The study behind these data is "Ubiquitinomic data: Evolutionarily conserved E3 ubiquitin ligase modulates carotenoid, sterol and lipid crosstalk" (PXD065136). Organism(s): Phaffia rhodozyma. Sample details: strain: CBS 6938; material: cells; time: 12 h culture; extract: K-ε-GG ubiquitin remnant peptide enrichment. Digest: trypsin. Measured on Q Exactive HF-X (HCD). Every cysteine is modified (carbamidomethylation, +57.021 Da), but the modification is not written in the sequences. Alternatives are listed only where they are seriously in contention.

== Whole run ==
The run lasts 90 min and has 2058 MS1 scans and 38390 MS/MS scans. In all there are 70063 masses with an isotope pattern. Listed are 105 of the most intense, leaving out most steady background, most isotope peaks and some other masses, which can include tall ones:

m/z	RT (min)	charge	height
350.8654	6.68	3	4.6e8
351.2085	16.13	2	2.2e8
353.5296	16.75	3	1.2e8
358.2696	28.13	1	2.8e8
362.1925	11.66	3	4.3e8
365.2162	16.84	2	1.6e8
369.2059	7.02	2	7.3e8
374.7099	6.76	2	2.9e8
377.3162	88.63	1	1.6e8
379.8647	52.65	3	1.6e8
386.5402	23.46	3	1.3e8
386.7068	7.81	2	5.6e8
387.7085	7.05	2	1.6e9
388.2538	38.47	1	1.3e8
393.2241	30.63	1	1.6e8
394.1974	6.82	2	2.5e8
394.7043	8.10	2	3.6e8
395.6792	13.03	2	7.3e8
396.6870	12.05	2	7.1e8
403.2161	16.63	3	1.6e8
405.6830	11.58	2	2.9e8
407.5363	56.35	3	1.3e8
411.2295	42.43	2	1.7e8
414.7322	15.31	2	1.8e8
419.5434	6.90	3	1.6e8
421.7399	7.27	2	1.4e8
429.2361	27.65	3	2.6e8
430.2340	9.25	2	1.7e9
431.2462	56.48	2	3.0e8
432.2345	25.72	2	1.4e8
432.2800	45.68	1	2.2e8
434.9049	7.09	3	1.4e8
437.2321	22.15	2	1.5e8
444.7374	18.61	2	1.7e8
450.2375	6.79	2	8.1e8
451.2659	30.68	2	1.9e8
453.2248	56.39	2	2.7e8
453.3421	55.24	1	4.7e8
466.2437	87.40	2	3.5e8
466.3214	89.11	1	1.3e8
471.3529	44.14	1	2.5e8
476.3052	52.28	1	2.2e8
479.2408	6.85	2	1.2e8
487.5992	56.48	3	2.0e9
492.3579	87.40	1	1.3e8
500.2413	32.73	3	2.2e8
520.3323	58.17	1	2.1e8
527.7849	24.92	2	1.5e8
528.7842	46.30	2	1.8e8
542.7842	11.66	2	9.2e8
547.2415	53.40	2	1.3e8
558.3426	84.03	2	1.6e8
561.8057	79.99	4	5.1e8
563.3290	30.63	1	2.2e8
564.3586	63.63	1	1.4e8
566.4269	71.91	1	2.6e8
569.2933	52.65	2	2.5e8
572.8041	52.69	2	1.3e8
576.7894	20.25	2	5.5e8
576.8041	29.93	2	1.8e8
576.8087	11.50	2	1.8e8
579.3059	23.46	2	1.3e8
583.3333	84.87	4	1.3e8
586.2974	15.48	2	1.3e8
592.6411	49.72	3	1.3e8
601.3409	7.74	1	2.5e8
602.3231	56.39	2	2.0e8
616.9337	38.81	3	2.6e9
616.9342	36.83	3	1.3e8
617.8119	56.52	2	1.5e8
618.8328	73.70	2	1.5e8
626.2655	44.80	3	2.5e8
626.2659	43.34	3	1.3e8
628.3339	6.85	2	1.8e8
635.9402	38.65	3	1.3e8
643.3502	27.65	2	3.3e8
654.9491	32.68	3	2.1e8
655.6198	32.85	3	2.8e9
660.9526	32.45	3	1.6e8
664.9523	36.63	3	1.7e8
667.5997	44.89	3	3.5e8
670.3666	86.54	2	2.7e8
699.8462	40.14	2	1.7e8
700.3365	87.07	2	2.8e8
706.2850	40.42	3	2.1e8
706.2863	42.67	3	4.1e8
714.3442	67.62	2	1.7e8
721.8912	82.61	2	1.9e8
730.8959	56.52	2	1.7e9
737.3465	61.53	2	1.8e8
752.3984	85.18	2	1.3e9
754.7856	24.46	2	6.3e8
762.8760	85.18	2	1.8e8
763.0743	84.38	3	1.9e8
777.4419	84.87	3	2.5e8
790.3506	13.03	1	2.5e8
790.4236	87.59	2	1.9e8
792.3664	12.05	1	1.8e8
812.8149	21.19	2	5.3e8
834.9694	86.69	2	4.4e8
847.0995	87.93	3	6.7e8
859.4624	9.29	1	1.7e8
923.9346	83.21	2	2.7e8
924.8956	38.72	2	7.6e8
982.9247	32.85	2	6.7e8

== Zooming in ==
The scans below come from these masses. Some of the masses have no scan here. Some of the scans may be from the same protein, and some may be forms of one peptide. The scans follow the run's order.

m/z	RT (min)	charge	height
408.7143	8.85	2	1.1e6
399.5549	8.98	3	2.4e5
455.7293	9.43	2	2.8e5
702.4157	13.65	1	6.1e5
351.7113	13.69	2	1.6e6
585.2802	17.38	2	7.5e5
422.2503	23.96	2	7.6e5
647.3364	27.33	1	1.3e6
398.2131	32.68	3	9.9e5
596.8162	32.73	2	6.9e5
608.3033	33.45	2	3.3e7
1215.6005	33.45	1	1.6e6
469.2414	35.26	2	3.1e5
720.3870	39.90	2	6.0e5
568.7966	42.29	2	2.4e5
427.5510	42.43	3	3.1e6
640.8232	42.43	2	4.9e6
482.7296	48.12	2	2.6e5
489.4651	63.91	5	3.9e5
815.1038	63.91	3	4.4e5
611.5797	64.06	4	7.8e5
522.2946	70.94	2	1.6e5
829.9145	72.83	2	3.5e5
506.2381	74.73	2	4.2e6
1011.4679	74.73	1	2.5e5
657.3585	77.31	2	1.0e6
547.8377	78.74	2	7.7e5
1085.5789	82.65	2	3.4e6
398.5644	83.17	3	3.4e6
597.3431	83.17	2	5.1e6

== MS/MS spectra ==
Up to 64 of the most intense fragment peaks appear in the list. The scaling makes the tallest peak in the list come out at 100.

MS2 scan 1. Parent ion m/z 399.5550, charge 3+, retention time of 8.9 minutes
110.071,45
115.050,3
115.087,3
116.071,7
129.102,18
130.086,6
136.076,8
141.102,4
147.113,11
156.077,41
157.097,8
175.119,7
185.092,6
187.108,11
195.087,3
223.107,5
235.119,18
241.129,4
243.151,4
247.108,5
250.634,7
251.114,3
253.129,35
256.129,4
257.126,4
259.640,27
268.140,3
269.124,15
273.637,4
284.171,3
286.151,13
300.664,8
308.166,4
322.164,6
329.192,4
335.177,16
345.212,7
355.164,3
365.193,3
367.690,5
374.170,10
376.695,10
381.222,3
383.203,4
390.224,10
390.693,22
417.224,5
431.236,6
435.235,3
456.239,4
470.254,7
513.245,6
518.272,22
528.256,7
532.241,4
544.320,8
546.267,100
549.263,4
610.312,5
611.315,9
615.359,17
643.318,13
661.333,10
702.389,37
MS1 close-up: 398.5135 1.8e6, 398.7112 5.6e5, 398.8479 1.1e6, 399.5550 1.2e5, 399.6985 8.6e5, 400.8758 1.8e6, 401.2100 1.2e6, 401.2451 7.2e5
Candidate sequences:
- TRPIEDRPGR, probability 0.75
What each peak is: y1 (175.12), b2-NH3 (241.13), y4²⁺ (243.15), y5²⁺ (300.66), y3 (329.19), y8²⁺ (470.25)

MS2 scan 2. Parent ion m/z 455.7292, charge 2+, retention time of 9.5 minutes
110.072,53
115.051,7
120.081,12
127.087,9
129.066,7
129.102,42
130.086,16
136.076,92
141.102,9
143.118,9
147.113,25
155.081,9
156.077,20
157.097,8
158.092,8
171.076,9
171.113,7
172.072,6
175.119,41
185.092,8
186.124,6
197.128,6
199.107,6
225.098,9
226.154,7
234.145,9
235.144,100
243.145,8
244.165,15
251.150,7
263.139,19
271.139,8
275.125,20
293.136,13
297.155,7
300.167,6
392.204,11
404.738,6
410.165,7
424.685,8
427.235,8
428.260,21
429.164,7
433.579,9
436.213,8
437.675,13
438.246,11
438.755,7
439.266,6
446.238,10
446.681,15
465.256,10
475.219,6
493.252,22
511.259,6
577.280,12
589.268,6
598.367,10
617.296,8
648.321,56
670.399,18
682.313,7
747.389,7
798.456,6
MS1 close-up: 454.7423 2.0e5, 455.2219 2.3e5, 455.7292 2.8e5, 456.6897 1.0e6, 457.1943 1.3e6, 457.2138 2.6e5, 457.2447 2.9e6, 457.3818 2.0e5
Candidate sequences: unassigned

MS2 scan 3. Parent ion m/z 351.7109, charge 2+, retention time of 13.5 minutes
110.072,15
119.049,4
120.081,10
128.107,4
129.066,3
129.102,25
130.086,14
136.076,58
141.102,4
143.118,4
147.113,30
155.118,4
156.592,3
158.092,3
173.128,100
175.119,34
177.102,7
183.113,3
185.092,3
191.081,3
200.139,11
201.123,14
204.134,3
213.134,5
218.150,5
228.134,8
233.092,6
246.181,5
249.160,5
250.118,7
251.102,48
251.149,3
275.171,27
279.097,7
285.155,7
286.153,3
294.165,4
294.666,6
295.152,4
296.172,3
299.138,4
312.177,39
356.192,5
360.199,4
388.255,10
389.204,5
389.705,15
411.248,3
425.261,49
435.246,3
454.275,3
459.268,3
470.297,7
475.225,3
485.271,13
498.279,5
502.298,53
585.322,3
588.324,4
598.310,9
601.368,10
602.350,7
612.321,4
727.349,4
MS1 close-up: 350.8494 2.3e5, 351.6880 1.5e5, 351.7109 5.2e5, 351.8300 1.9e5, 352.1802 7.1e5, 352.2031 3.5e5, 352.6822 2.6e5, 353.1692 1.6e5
Candidate sequences:
- TVNIGAK, probability 0.99
What each peak is: y1-H2O (129.10), y1-NH3 (130.09), y1 (147.11), a2 (173.13), b2-H2O (183.11), y2-H2O (200.14), b2 (201.12), y2 (218.15), y3 (275.17), internal-NIG (285.16), internal-NIGA (356.19), y4 (388.26), b5 (485.27), y5 (502.30), y6 (601.37)

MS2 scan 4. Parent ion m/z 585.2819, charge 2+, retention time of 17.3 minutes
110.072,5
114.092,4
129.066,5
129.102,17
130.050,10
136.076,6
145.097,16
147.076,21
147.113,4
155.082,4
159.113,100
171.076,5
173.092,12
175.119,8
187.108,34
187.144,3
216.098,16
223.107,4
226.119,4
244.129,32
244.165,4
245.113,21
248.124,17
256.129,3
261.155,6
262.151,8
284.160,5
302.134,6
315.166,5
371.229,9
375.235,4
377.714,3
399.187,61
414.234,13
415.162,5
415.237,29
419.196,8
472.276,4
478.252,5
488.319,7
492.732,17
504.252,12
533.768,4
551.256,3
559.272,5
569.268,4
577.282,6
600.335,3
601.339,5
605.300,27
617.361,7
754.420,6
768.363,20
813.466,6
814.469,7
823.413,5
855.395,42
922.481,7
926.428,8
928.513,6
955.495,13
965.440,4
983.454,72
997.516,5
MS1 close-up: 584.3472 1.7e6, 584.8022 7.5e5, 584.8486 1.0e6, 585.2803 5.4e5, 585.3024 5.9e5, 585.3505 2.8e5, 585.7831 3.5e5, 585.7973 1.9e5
Candidate sequences:
- SVGASYTNQSR, probability 0.99
What each peak is: internal-GA (129.07), imm(Y) (136.08), a2 (159.11), y1 (175.12), b2 (187.11), internal-TN (216.10), b3-H2O (226.12), b3 (244.13), y2 (262.15), b4 (315.17), y7-H2O²⁺ (419.20), y4 (504.25), y5 (605.30), y6 (768.36), y7 (855.40), y8 (926.43), y9-H2O (965.44), y9 (983.45)

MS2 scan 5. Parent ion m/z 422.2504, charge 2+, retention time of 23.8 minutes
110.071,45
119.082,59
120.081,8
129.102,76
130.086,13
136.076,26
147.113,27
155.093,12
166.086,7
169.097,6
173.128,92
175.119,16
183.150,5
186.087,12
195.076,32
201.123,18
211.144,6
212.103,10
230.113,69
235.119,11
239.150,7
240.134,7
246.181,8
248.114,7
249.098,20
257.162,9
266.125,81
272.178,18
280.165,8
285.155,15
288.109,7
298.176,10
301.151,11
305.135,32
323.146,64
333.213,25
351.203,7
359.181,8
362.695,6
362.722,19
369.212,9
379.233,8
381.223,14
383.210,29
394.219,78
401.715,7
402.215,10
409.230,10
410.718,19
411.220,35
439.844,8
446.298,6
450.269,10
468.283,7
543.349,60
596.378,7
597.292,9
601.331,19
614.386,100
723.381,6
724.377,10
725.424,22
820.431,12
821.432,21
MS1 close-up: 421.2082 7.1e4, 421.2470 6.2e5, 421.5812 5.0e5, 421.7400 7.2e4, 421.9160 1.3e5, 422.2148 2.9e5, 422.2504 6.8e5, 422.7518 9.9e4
Candidate sequences:
- TQAPLSVK, probability 0.99
What each peak is: y1-H2O (129.10), y1-NH3 (130.09), y1 (147.11), b2-H2O (212.10), b2 (230.11), y2 (246.18), y5²⁺ (272.18), internal-PLS-H2O (280.17), internal-PLS (298.18), b3 (301.15), y3 (333.21), y7-H2O²⁺ (362.72), internal-APLS (369.21), y4 (446.30), y5 (543.35), y6-H2O (596.38), y6 (614.39), y7-NH3 (725.42)

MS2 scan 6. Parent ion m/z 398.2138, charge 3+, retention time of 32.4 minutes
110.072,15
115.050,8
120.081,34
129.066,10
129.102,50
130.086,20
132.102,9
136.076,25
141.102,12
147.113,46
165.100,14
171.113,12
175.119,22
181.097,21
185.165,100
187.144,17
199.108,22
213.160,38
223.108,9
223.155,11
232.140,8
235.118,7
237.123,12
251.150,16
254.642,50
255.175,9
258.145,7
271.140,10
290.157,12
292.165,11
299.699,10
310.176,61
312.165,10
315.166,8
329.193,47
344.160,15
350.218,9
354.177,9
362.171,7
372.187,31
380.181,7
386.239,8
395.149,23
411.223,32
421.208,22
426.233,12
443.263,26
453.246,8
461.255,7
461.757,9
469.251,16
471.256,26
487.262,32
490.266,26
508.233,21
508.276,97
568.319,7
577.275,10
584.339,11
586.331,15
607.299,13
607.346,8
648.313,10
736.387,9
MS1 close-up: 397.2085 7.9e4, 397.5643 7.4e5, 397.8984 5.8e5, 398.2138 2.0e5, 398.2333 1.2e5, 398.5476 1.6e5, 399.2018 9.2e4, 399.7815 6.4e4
Candidate sequences:
- CPHIVVGTPGR, probability 0.99
What each peak is: imm(H) (110.07), y3²⁺ (165.10), y1 (175.12), y2 (232.14), y3-NH3 (312.17), y3 (329.19), b3 (395.15), y5-H2O (469.25), y5 (487.26), b4 (508.23), y6-H2O (568.32), y6 (586.33), b5 (607.30)

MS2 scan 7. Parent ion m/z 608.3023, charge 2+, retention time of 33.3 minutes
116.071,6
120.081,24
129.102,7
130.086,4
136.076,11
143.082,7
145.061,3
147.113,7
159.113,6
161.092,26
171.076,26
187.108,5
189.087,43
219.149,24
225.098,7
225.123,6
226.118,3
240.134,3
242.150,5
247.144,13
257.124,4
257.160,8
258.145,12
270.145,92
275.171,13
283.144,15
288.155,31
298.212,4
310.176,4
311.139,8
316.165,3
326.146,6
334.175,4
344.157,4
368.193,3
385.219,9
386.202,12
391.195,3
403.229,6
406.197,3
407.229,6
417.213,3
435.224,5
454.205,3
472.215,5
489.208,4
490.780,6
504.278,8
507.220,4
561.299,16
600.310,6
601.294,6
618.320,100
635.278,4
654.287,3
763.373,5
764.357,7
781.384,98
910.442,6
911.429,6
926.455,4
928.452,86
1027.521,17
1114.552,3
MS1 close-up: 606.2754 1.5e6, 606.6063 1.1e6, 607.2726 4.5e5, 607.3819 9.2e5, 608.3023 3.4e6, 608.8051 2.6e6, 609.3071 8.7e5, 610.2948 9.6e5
Candidate sequences:
- TSVFYGGTQQK, probability 0.99
What each peak is: imm(F) (120.08), y1-H2O (129.10), y1-NH3 (130.09), imm(Y) (136.08), y1 (147.11), internal-SV-CO (159.11), a2 (161.09), b2-H2O (171.08), internal-SV (187.11), b2 (189.09), internal-VF-CO (219.15), internal-VF (247.14), internal-QQ (257.12), y2-H2O (257.16), y2-NH3 (258.15), b3-H2O (270.15), y2 (275.17), internal-FY-CO (283.14), b3 (288.16), internal-FY (311.14), internal-SVF-H2O (316.17), internal-SVF (334.18), internal-GGTQ (344.16), y3-H2O (385.22), y3-NH3 (386.20), y7²⁺ (391.20), y3 (403.23), a4 (407.23), b4-H2O (417.21), b4 (435.22), y4 (504.28), y5 (561.30), y6-H2O (600.31), y6-NH3 (601.29), y6 (618.32), y7-H2O (763.37), y7-NH3 (764.36), y7 (781.38), y8-H2O (910.44), y8-NH3 (911.43), y8 (928.45), y9 (1027.52), y10 (1114.55)

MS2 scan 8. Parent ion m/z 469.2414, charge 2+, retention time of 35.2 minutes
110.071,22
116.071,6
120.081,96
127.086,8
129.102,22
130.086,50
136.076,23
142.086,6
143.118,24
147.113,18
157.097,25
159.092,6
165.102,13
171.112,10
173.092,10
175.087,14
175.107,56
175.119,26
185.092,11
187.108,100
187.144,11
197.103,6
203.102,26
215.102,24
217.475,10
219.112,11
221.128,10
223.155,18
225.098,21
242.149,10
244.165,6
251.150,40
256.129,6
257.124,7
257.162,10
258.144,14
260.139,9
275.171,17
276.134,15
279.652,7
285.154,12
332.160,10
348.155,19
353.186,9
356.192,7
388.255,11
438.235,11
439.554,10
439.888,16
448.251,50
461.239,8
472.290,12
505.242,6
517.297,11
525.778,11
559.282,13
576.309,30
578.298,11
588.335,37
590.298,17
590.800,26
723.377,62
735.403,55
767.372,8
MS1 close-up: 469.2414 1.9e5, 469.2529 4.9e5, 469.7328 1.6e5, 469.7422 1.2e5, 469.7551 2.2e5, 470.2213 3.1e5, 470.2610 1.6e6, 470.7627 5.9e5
Candidate sequences: unassigned

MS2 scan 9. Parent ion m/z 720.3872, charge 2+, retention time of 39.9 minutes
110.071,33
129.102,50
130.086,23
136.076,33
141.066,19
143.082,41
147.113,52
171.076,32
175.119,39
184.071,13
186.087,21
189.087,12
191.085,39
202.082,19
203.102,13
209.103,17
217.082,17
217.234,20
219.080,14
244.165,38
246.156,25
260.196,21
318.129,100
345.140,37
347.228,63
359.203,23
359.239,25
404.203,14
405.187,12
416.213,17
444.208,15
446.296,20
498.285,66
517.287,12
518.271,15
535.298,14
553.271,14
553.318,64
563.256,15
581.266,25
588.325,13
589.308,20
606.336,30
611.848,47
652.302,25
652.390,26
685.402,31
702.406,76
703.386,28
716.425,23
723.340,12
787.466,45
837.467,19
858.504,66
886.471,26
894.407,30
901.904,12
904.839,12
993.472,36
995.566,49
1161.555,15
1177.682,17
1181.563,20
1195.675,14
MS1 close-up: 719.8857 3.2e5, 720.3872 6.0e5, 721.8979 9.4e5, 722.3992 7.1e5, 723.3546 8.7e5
Candidate sequences:
- TDAGVHAAGNVVSLK picked at isotope +1, probability 0.99
What each peak is: imm(H) (110.07), y1-H2O (129.10), y1-NH3 (130.09), internal-AA (143.08), y1 (147.11), a2 (189.09), internal-HA (209.10), b2 (217.08), y2 (260.20), b4 (345.14), y3 (347.23), a5 (416.21), b5 (444.21), y4 (446.30), y10²⁺ (498.29), a6 (553.27), b6-H2O (563.26), b6 (581.27), y13²⁺ (611.85), b7 (652.30), y7 (716.43), b8 (723.34), y8 (787.47), y9 (858.50), b10 (894.41), b11 (993.47), y10 (995.57), b13-H2O (1161.56)

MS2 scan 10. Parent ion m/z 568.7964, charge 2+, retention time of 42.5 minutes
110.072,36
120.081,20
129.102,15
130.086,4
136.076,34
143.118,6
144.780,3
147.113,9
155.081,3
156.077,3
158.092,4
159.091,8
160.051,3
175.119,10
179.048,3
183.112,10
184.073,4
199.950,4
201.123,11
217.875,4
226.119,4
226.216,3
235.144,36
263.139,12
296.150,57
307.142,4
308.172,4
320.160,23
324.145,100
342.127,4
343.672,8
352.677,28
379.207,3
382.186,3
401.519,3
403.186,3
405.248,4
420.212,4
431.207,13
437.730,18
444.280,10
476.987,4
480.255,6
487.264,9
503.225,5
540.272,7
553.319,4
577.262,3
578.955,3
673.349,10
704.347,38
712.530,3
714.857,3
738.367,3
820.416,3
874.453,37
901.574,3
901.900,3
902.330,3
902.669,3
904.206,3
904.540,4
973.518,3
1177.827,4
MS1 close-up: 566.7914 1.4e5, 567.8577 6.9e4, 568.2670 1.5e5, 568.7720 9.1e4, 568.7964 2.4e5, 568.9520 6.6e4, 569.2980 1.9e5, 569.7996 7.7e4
Candidate sequences:
- YVGIHSTGFR, probability 0.99
What each peak is: imm(H) (110.07), imm(F) (120.08), imm(Y) (136.08), y1-NH3 (158.09), y1 (175.12), a2 (235.14), b2 (263.14), internal-GIH (308.17), b3 (320.16), y6-H2O²⁺ (343.67), y6²⁺ (352.68), y3 (379.21), y8²⁺ (437.73), y4 (480.26), y9²⁺ (487.26), y6 (704.35), y8 (874.45), y9 (973.52)

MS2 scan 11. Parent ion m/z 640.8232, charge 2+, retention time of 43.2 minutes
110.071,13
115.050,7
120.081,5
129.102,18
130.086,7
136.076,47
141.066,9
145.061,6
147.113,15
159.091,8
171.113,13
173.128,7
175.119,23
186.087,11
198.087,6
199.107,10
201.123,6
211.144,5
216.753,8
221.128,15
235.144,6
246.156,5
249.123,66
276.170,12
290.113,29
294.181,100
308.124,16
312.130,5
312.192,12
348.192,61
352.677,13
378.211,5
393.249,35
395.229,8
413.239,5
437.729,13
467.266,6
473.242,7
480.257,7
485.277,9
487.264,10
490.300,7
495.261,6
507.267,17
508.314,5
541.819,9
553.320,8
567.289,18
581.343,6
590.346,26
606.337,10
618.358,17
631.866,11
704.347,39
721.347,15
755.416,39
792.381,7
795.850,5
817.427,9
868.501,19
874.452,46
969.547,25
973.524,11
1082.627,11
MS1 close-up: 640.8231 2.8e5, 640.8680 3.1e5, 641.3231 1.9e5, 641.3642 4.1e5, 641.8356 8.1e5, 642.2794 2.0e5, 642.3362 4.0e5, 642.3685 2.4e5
Relative to scan 10, this peptide measures about 144.05 Da heavier. Recurring here: scan 10's y1, y4, y6, y6²⁺, y8, y8²⁺, y9 and y9²⁺.
Candidate sequences:
- GSYVGIHSTGFR, probability 0.99
What each peak is: imm(H) (110.07), imm(F) (120.08), imm(Y) (136.08), b2 (145.06), y1 (175.12), b3-H2O (290.11), b3 (308.12), y6²⁺ (352.68), y8²⁺ (437.73), y4 (480.26), y9²⁺ (487.26), y5 (567.29), y6 (704.35), y7 (817.43), y8 (874.45), y9 (973.52)
Apparently also in the isolation window: TPLTLHQTLTR [z=2] - b2 (199.11), b3 (312.19), b4 (413.24), y4 (490.30), y5 (618.36), y6 (755.42), y7 (868.50), y8 (969.55), y9 (1082.63)

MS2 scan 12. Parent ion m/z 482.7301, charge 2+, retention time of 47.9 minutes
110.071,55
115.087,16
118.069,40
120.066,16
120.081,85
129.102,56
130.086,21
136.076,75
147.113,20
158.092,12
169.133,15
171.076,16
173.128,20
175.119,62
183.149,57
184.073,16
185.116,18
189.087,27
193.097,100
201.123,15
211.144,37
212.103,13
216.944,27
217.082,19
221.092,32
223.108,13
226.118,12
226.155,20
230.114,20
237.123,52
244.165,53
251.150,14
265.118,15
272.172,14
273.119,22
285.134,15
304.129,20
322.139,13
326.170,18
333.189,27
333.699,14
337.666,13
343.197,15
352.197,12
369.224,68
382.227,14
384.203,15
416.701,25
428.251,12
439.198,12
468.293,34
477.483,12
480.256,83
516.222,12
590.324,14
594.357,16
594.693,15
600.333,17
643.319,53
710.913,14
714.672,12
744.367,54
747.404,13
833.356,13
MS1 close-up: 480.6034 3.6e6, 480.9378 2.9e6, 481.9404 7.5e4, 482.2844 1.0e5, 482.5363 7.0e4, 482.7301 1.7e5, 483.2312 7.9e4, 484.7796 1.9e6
Candidate sequences:
- GYTYFTGR, probability 0.99
What each peak is: imm(F) (120.08), imm(Y) (136.08), y1-NH3 (158.09), y1 (175.12), a2 (193.10), b2 (221.09), b3-H2O (304.13), b3 (322.14), y3 (333.19), y4 (480.26), y5 (643.32), y6 (744.37)

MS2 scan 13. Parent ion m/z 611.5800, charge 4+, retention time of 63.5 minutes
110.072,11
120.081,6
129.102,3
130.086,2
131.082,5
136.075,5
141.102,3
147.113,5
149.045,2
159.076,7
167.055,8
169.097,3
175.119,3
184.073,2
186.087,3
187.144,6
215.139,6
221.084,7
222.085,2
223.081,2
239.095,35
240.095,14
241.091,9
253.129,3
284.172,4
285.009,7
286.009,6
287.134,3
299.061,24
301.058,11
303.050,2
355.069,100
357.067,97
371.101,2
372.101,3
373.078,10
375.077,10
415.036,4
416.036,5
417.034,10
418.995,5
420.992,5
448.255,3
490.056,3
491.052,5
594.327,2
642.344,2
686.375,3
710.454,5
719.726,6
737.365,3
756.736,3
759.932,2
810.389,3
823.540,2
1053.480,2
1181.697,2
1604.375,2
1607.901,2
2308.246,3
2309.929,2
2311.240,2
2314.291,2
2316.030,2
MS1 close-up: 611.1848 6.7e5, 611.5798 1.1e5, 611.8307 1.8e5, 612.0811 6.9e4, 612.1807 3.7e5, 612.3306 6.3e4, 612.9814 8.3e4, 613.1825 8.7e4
Candidate sequences:
- TGQTLEGTHSISSPSHISLLIHK, probability 0.90
What each peak is: imm(H) (110.07), y1-H2O (129.10), y1-NH3 (130.09), a2 (131.08), y1 (147.11), b2 (159.08), y2 (284.17), b3 (287.13), y6 (710.45), y20³⁺ (719.73), y14²⁺ (759.93), y7 (823.54)

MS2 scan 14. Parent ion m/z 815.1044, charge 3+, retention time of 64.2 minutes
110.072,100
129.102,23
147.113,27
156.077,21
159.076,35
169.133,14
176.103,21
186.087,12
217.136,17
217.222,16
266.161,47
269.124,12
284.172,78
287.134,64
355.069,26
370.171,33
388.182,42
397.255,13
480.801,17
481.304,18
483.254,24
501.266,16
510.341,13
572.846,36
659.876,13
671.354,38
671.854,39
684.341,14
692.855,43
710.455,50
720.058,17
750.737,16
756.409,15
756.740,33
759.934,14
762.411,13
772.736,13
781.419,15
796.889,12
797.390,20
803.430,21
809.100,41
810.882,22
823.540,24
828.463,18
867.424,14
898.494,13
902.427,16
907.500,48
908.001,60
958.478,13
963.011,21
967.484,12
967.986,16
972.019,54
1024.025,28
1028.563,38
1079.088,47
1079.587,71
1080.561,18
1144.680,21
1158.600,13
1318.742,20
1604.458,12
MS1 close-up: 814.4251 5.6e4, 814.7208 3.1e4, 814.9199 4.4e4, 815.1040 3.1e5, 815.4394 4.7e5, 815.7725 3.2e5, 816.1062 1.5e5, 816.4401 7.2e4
Same neutral mass as scan 13, at another charge. Recurring here: that scan's b2, b3, y1, y2, y6, y7 and y14²⁺.
Candidate sequences:
- TGQTLEGTHSISSPSHISLLIHK, probability 0.99
What each peak is: imm(H) (110.07), y1-H2O (129.10), y1 (147.11), b2 (159.08), internal-GQ (186.09), y2-H2O (266.16), b3-H2O (269.12), y2 (284.17), b3 (287.13), b4-H2O (370.17), b4 (388.18), y3 (397.26), y8²⁺ (480.80), y8²⁺+i (481.30), b5-H2O (483.25), b5 (501.27), y4 (510.34), y10²⁺ (572.85), y12²⁺ (659.88), y6 (710.46), y14²⁺ (759.93), y21³⁺ (762.41), y22³⁺ (781.42), prec-H2O³⁺ (809.10), b16²⁺ (810.88), y7 (823.54), y15²⁺ (828.46), b17²⁺ (867.42), y17-H2O²⁺ (898.49), b18-NH3²⁺ (902.43), y17²⁺ (907.50), y17²⁺+i (908.00), b19-H2O²⁺ (958.48), y18-H2O²⁺ (963.01), b19²⁺ (967.48), b19²⁺+i (967.99), y18²⁺ (972.02), b20²⁺ (1024.03), y19²⁺ (1028.56), y20²⁺ (1079.09), y20²⁺+i (1079.59), b21²⁺ (1080.56), y10 (1144.68), y12 (1318.74)

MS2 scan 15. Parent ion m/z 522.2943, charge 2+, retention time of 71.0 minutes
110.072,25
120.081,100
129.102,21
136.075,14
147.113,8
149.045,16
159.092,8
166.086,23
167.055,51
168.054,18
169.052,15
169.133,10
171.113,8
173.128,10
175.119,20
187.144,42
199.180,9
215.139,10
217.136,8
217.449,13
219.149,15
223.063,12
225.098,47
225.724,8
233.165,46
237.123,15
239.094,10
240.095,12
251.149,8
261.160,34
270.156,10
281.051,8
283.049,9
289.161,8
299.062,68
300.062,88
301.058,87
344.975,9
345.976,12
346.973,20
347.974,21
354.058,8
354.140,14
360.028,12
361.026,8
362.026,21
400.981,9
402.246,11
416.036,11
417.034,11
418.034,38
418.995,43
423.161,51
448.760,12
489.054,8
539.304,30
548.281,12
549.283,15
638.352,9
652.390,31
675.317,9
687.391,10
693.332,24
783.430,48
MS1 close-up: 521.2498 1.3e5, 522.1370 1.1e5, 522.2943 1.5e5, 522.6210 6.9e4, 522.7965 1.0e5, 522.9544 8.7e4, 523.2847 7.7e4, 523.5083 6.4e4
Candidate sequences:
- FLMLHLNR, probability 0.99
What each peak is: imm(H) (110.07), imm(F) (120.08), y1 (175.12), a2 (233.17), b2 (261.16), y4²⁺ (270.16), y2 (289.16), y3 (402.25), y7²⁺ (448.76), y4 (539.30), y5 (652.39), y6 (783.43)

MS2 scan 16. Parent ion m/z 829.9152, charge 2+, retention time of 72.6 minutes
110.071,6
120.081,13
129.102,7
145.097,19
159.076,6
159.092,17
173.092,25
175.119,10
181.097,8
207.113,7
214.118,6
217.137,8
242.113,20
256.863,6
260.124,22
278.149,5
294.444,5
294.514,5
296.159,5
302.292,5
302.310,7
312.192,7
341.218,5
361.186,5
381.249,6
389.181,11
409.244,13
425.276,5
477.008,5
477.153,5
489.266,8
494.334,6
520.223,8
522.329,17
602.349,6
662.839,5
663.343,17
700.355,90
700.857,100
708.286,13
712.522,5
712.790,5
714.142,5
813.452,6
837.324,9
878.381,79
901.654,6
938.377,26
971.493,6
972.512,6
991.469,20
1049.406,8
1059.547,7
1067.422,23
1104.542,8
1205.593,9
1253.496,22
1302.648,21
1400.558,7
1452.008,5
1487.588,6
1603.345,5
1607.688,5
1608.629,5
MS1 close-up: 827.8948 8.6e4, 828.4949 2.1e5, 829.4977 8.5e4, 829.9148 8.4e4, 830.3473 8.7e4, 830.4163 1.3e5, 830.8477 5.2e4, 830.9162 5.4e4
Candidate sequences:
- TGTPPTLIPECYGPR, probability 0.99
What each peak is: b2 (159.08), y1 (175.12), b3-H2O (242.11), b3 (260.12), internal-TPP-H2O (278.15), internal-TPP (296.16), internal-PTL (312.19), internal-PPTL (409.24), internal-PTLI (425.28), internal-PPTLI (522.33), y12²⁺ (700.36), y12²⁺+i (700.86), y7 (878.38), y8 (991.47), y9 (1104.54), y10 (1205.59), y11 (1302.65)
Apparently also in the isolation window: TASFWETEGMDEEK [z=2] - b2 (173.09), y4 (520.22), y6 (708.29), y7 (837.32), y8 (938.38), y9 (1067.42), y10 (1253.50), y11 (1400.56), y12 (1487.59)

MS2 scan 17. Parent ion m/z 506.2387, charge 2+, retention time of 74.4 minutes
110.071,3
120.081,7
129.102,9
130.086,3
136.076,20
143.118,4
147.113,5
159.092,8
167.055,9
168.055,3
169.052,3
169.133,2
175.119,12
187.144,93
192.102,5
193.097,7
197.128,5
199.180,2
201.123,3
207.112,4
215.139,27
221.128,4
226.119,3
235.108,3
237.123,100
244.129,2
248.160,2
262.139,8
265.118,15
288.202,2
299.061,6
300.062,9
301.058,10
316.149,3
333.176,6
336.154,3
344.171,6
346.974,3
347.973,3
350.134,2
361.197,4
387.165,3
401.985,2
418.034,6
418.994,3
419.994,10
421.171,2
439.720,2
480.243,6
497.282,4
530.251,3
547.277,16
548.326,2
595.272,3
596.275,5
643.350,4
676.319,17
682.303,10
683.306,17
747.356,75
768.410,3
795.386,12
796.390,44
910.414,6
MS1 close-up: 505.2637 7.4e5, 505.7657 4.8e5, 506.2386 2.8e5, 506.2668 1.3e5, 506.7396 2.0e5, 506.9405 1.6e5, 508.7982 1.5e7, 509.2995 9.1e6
Candidate sequences:
- TYAEWWR, probability 0.99
What each peak is: imm(Y) (136.08), imm(W) (159.09), y1 (175.12), internal-YA-CO (207.11), internal-YA (235.11), a2 (237.12), b2 (265.12), b3 (336.15), y2-NH3 (344.17), y2 (361.20), internal-AEW (387.17), y3-NH3 (530.25), y3 (547.28), y4 (676.32), y5 (747.36), y6 (910.41)
Apparently also in the isolation window: TLLSDFADK [z=2] - y1 (147.11), b2 (215.14), y2 (262.14), y3 (333.18), y4 (480.24), y5 (595.27), y6 (682.30), y7 (795.39)

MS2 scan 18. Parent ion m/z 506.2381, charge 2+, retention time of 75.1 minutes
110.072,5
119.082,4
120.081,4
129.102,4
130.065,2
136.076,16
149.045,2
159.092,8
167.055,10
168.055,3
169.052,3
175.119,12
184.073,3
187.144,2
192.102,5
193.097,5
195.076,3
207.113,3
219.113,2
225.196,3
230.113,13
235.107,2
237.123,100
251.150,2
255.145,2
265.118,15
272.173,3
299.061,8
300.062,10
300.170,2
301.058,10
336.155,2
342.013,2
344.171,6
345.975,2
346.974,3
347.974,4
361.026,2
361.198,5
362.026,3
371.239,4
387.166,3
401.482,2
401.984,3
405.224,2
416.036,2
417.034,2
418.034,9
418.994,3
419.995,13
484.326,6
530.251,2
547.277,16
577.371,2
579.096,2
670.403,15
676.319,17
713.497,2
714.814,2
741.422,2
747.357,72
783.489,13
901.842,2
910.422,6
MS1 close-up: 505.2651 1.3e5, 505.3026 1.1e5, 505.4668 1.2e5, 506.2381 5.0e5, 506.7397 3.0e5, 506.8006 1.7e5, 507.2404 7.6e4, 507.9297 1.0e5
The same precursor as scan 17. Shared peaks include that scan's b2, b3, y1, y2, y3, y4, y5 and y6.
Candidate sequences:
- TYAEWWR, probability 0.99
What each peak is: imm(Y) (136.08), imm(W) (159.09), y1 (175.12), internal-YA-CO (207.11), internal-YA (235.11), a2 (237.12), b2 (265.12), b3 (336.16), y2-NH3 (344.17), y2 (361.20), internal-AEW (387.17), y3-NH3 (530.25), y3 (547.28), y4 (676.32), y5 (747.36), y6 (910.42)

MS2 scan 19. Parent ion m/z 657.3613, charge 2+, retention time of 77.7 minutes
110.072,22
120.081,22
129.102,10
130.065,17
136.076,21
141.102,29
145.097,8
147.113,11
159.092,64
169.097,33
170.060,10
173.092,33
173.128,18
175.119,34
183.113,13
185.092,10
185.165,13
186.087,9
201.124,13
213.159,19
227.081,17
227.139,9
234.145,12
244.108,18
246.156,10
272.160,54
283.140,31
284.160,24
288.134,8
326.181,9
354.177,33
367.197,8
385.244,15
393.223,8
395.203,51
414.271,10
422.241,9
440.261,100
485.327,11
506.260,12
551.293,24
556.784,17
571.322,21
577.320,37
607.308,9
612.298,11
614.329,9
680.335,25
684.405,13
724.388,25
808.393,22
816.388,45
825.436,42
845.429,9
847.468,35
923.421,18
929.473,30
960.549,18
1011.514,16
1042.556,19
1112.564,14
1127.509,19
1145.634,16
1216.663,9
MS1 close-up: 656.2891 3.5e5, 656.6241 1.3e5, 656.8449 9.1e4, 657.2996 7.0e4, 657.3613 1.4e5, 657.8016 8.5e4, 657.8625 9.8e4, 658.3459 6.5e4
Candidate sequences:
- TAVLIGFSGTGYK, probability 0.99
What each peak is: imm(F) (120.08), y1-H2O (129.10), imm(Y) (136.08), a2 (145.10), y1 (147.11), b2 (173.09), b3 (272.16), y3 (367.20), b4 (385.24), y11²⁺ (571.32), y6 (612.30), b7-H2O (684.41), y8 (816.39), y9 (929.47), y10 (1042.56)
Apparently also in the isolation window: WGFDQEGTFAR [z=2] - y1 (175.12), b2 (244.11), y2 (246.16), y3 (393.22), y5 (551.29), y6 (680.34), y7 (808.39), y8 (923.42), y10 (1127.51)

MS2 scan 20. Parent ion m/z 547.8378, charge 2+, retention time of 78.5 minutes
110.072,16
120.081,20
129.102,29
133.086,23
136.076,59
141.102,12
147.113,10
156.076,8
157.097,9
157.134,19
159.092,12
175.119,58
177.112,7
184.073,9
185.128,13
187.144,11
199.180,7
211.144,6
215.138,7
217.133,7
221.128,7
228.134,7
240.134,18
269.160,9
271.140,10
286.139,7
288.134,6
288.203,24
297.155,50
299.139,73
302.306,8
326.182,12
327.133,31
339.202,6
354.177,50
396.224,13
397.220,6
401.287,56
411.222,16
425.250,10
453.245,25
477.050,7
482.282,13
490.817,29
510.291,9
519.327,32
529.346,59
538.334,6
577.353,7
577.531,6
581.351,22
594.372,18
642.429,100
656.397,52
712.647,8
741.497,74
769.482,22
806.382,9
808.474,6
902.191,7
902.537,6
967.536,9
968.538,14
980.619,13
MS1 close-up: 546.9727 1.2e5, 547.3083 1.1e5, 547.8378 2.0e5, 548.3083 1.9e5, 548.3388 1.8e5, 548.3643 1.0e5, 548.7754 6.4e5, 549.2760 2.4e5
Candidate sequences:
- [-17.0265]-QK[+114.0429]VLQLIR, probability 0.99
What each peak is: y1 (175.12), y2 (288.20), a2 (326.18), b2 (354.18), y3 (401.29), a3 (425.25), b3 (453.25), y4 (529.35), y5 (642.43), y6 (741.50), b7-H2O (902.54)

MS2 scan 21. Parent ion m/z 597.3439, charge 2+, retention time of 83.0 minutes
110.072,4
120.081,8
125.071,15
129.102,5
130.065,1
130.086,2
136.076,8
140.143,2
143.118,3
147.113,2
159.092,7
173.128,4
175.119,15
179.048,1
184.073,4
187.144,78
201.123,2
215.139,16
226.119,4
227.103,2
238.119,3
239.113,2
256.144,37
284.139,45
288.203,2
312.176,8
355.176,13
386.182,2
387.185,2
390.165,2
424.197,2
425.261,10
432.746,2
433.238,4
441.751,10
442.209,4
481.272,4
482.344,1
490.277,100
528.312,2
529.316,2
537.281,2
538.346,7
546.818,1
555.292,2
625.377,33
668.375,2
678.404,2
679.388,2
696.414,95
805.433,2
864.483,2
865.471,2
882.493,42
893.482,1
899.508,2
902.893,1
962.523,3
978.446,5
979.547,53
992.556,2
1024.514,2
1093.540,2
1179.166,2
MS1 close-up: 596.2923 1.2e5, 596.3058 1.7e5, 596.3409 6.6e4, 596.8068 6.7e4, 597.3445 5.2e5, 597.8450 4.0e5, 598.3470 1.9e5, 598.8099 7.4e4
Candidate sequences:
- TLPWASIIHR, probability 0.99
What each peak is: imm(H) (110.07), imm(W) (159.09), internal-SI-CO (173.13), y1 (175.12), a2 (187.14), internal-SI (201.12), b2 (215.14), internal-PW-CO (256.14), internal-PW (284.14), y2 (312.18), internal-PWA (355.18), y3 (425.26), y7-H2O²⁺ (432.75), y7-NH3²⁺ (433.24), y7²⁺ (441.75), internal-PWAS (442.21), y8-H2O²⁺ (481.27), y8²⁺ (490.28), y4 (538.35), y9²⁺ (546.82), internal-PWASI (555.29), y5 (625.38), internal-PWASII (668.38), y6-H2O (678.40), y6-NH3 (679.39), y6 (696.41), y7-NH3 (865.47), y8-NH3 (962.52), y8 (979.55)

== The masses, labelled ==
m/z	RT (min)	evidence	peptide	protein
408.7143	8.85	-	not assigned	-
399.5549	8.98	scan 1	TRPIEDRPGR (uncertain)	Chimaerin and related Rho GTPase activating proteins (A0A0F7SIU2), if the peptide is right
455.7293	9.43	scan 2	not assigned	-
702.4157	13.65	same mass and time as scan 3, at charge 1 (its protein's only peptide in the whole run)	TVNIGAK	Rna-binding domain-containing protein (A0A0F7SM54) (rests on one peptide)
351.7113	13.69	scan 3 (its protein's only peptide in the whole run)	TVNIGAK	Rna-binding domain-containing protein (A0A0F7SM54) (rests on one peptide)
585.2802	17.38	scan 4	SVGASYTNQSR	Class E vacuolar protein-sorting machinery protein HSE1 (A0A0F7SVH4)
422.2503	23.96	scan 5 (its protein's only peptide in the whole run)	TQAPLSVK	Phospholipid:diacylglycerol acyltransferase (A0A0F7SFQ3) (rests on one peptide)
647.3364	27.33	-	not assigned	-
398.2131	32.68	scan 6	CPHIVVGTPGR	ATP-dependent RNA helicase SUB2 (A0A0F7SJF6)
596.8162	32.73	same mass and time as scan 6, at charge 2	CPHIVVGTPGR	ATP-dependent RNA helicase SUB2 (A0A0F7SJF6)
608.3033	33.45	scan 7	TSVFYGGTQQK	ATP-dependent RNA helicase SUB2 (A0A0F7SJF6)
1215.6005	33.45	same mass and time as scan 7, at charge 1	TSVFYGGTQQK	ATP-dependent RNA helicase SUB2 (A0A0F7SJF6)
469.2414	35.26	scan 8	not assigned	-
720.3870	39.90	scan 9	TDAGVHAAGNVVSLK picked at isotope +1	tRNA pseudouridine synthase 1 (A0A0F7SFS5)
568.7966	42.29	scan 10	YVGIHSTGFR	ATP-dependent RNA helicase SUB2 (A0A0F7SJF6)
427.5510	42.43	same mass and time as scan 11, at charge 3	GSYVGIHSTGFR	ATP-dependent RNA helicase SUB2 (A0A0F7SJF6)
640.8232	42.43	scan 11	GSYVGIHSTGFR	ATP-dependent RNA helicase SUB2 (A0A0F7SJF6)
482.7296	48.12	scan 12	GYTYFTGR	SANT/Myb domain (A0A0F7SMY0)
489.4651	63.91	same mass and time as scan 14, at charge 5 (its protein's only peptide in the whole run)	TGQTLEGTHSISSPSHISLLIHK	DNA-dependent RNA polymerase I (A0A0F7SF69) (rests on one peptide)
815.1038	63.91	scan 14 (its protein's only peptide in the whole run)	TGQTLEGTHSISSPSHISLLIHK	DNA-dependent RNA polymerase I (A0A0F7SF69) (rests on one peptide)
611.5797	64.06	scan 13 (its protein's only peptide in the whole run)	TGQTLEGTHSISSPSHISLLIHK	DNA-dependent RNA polymerase I (A0A0F7SF69) (rests on one peptide)
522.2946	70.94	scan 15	FLMLHLNR	Chimaerin and related Rho GTPase activating proteins (A0A0F7SIU2)
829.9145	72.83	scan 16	TGTPPTLIPECYGPR	tRNA pseudouridine synthase 1 (A0A0F7SFS5)
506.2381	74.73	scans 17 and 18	TYAEWWR	Class E vacuolar protein-sorting machinery protein HSE1 (A0A0F7SVH4)
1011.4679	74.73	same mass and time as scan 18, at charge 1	TYAEWWR	Class E vacuolar protein-sorting machinery protein HSE1 (A0A0F7SVH4)
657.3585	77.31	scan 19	TAVLIGFSGTGYK	tRNA pseudouridine synthase 1 (A0A0F7SFS5)
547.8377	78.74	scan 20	[-17.0265]-QK[+114.0429]VLQLIR	Class E vacuolar protein-sorting machinery protein HSE1 (A0A0F7SVH4)
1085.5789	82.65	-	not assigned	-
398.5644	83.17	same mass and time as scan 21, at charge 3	TLPWASIIHR	SANT/Myb domain (A0A0F7SMY0)
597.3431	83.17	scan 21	TLPWASIIHR	SANT/Myb domain (A0A0F7SMY0)

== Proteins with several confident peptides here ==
- Scans 4, 17, 18 and 20: 3 peptides of Class E vacuolar protein-sorting machinery protein HSE1 (A0A0F7SVH4, Phaffia rhodozyma). These scans cover residues 108-115, 188-198 and 284-290 of its 593 residues.
- Scans 6, 7, 10 and 11: 4 peptides of ATP-dependent RNA helicase SUB2 (A0A0F7SJF6, Phaffia rhodozyma). These scans cover residues 83-94, 191-201 and 213-223 of its 474 residues.
- Scans 9, 16 and 19: 3 peptides of tRNA pseudouridine synthase 1 (A0A0F7SFS5, Phaffia rhodozyma). These scans cover residues 150-162, 206-220 and 422-436 of its 579 residues.
- Scans 12 and 21: 2 peptides of SANT/Myb domain (A0A0F7SMY0, Phaffia rhodozyma). These scans cover residues 540-547 and 575-584 of its 788 residues.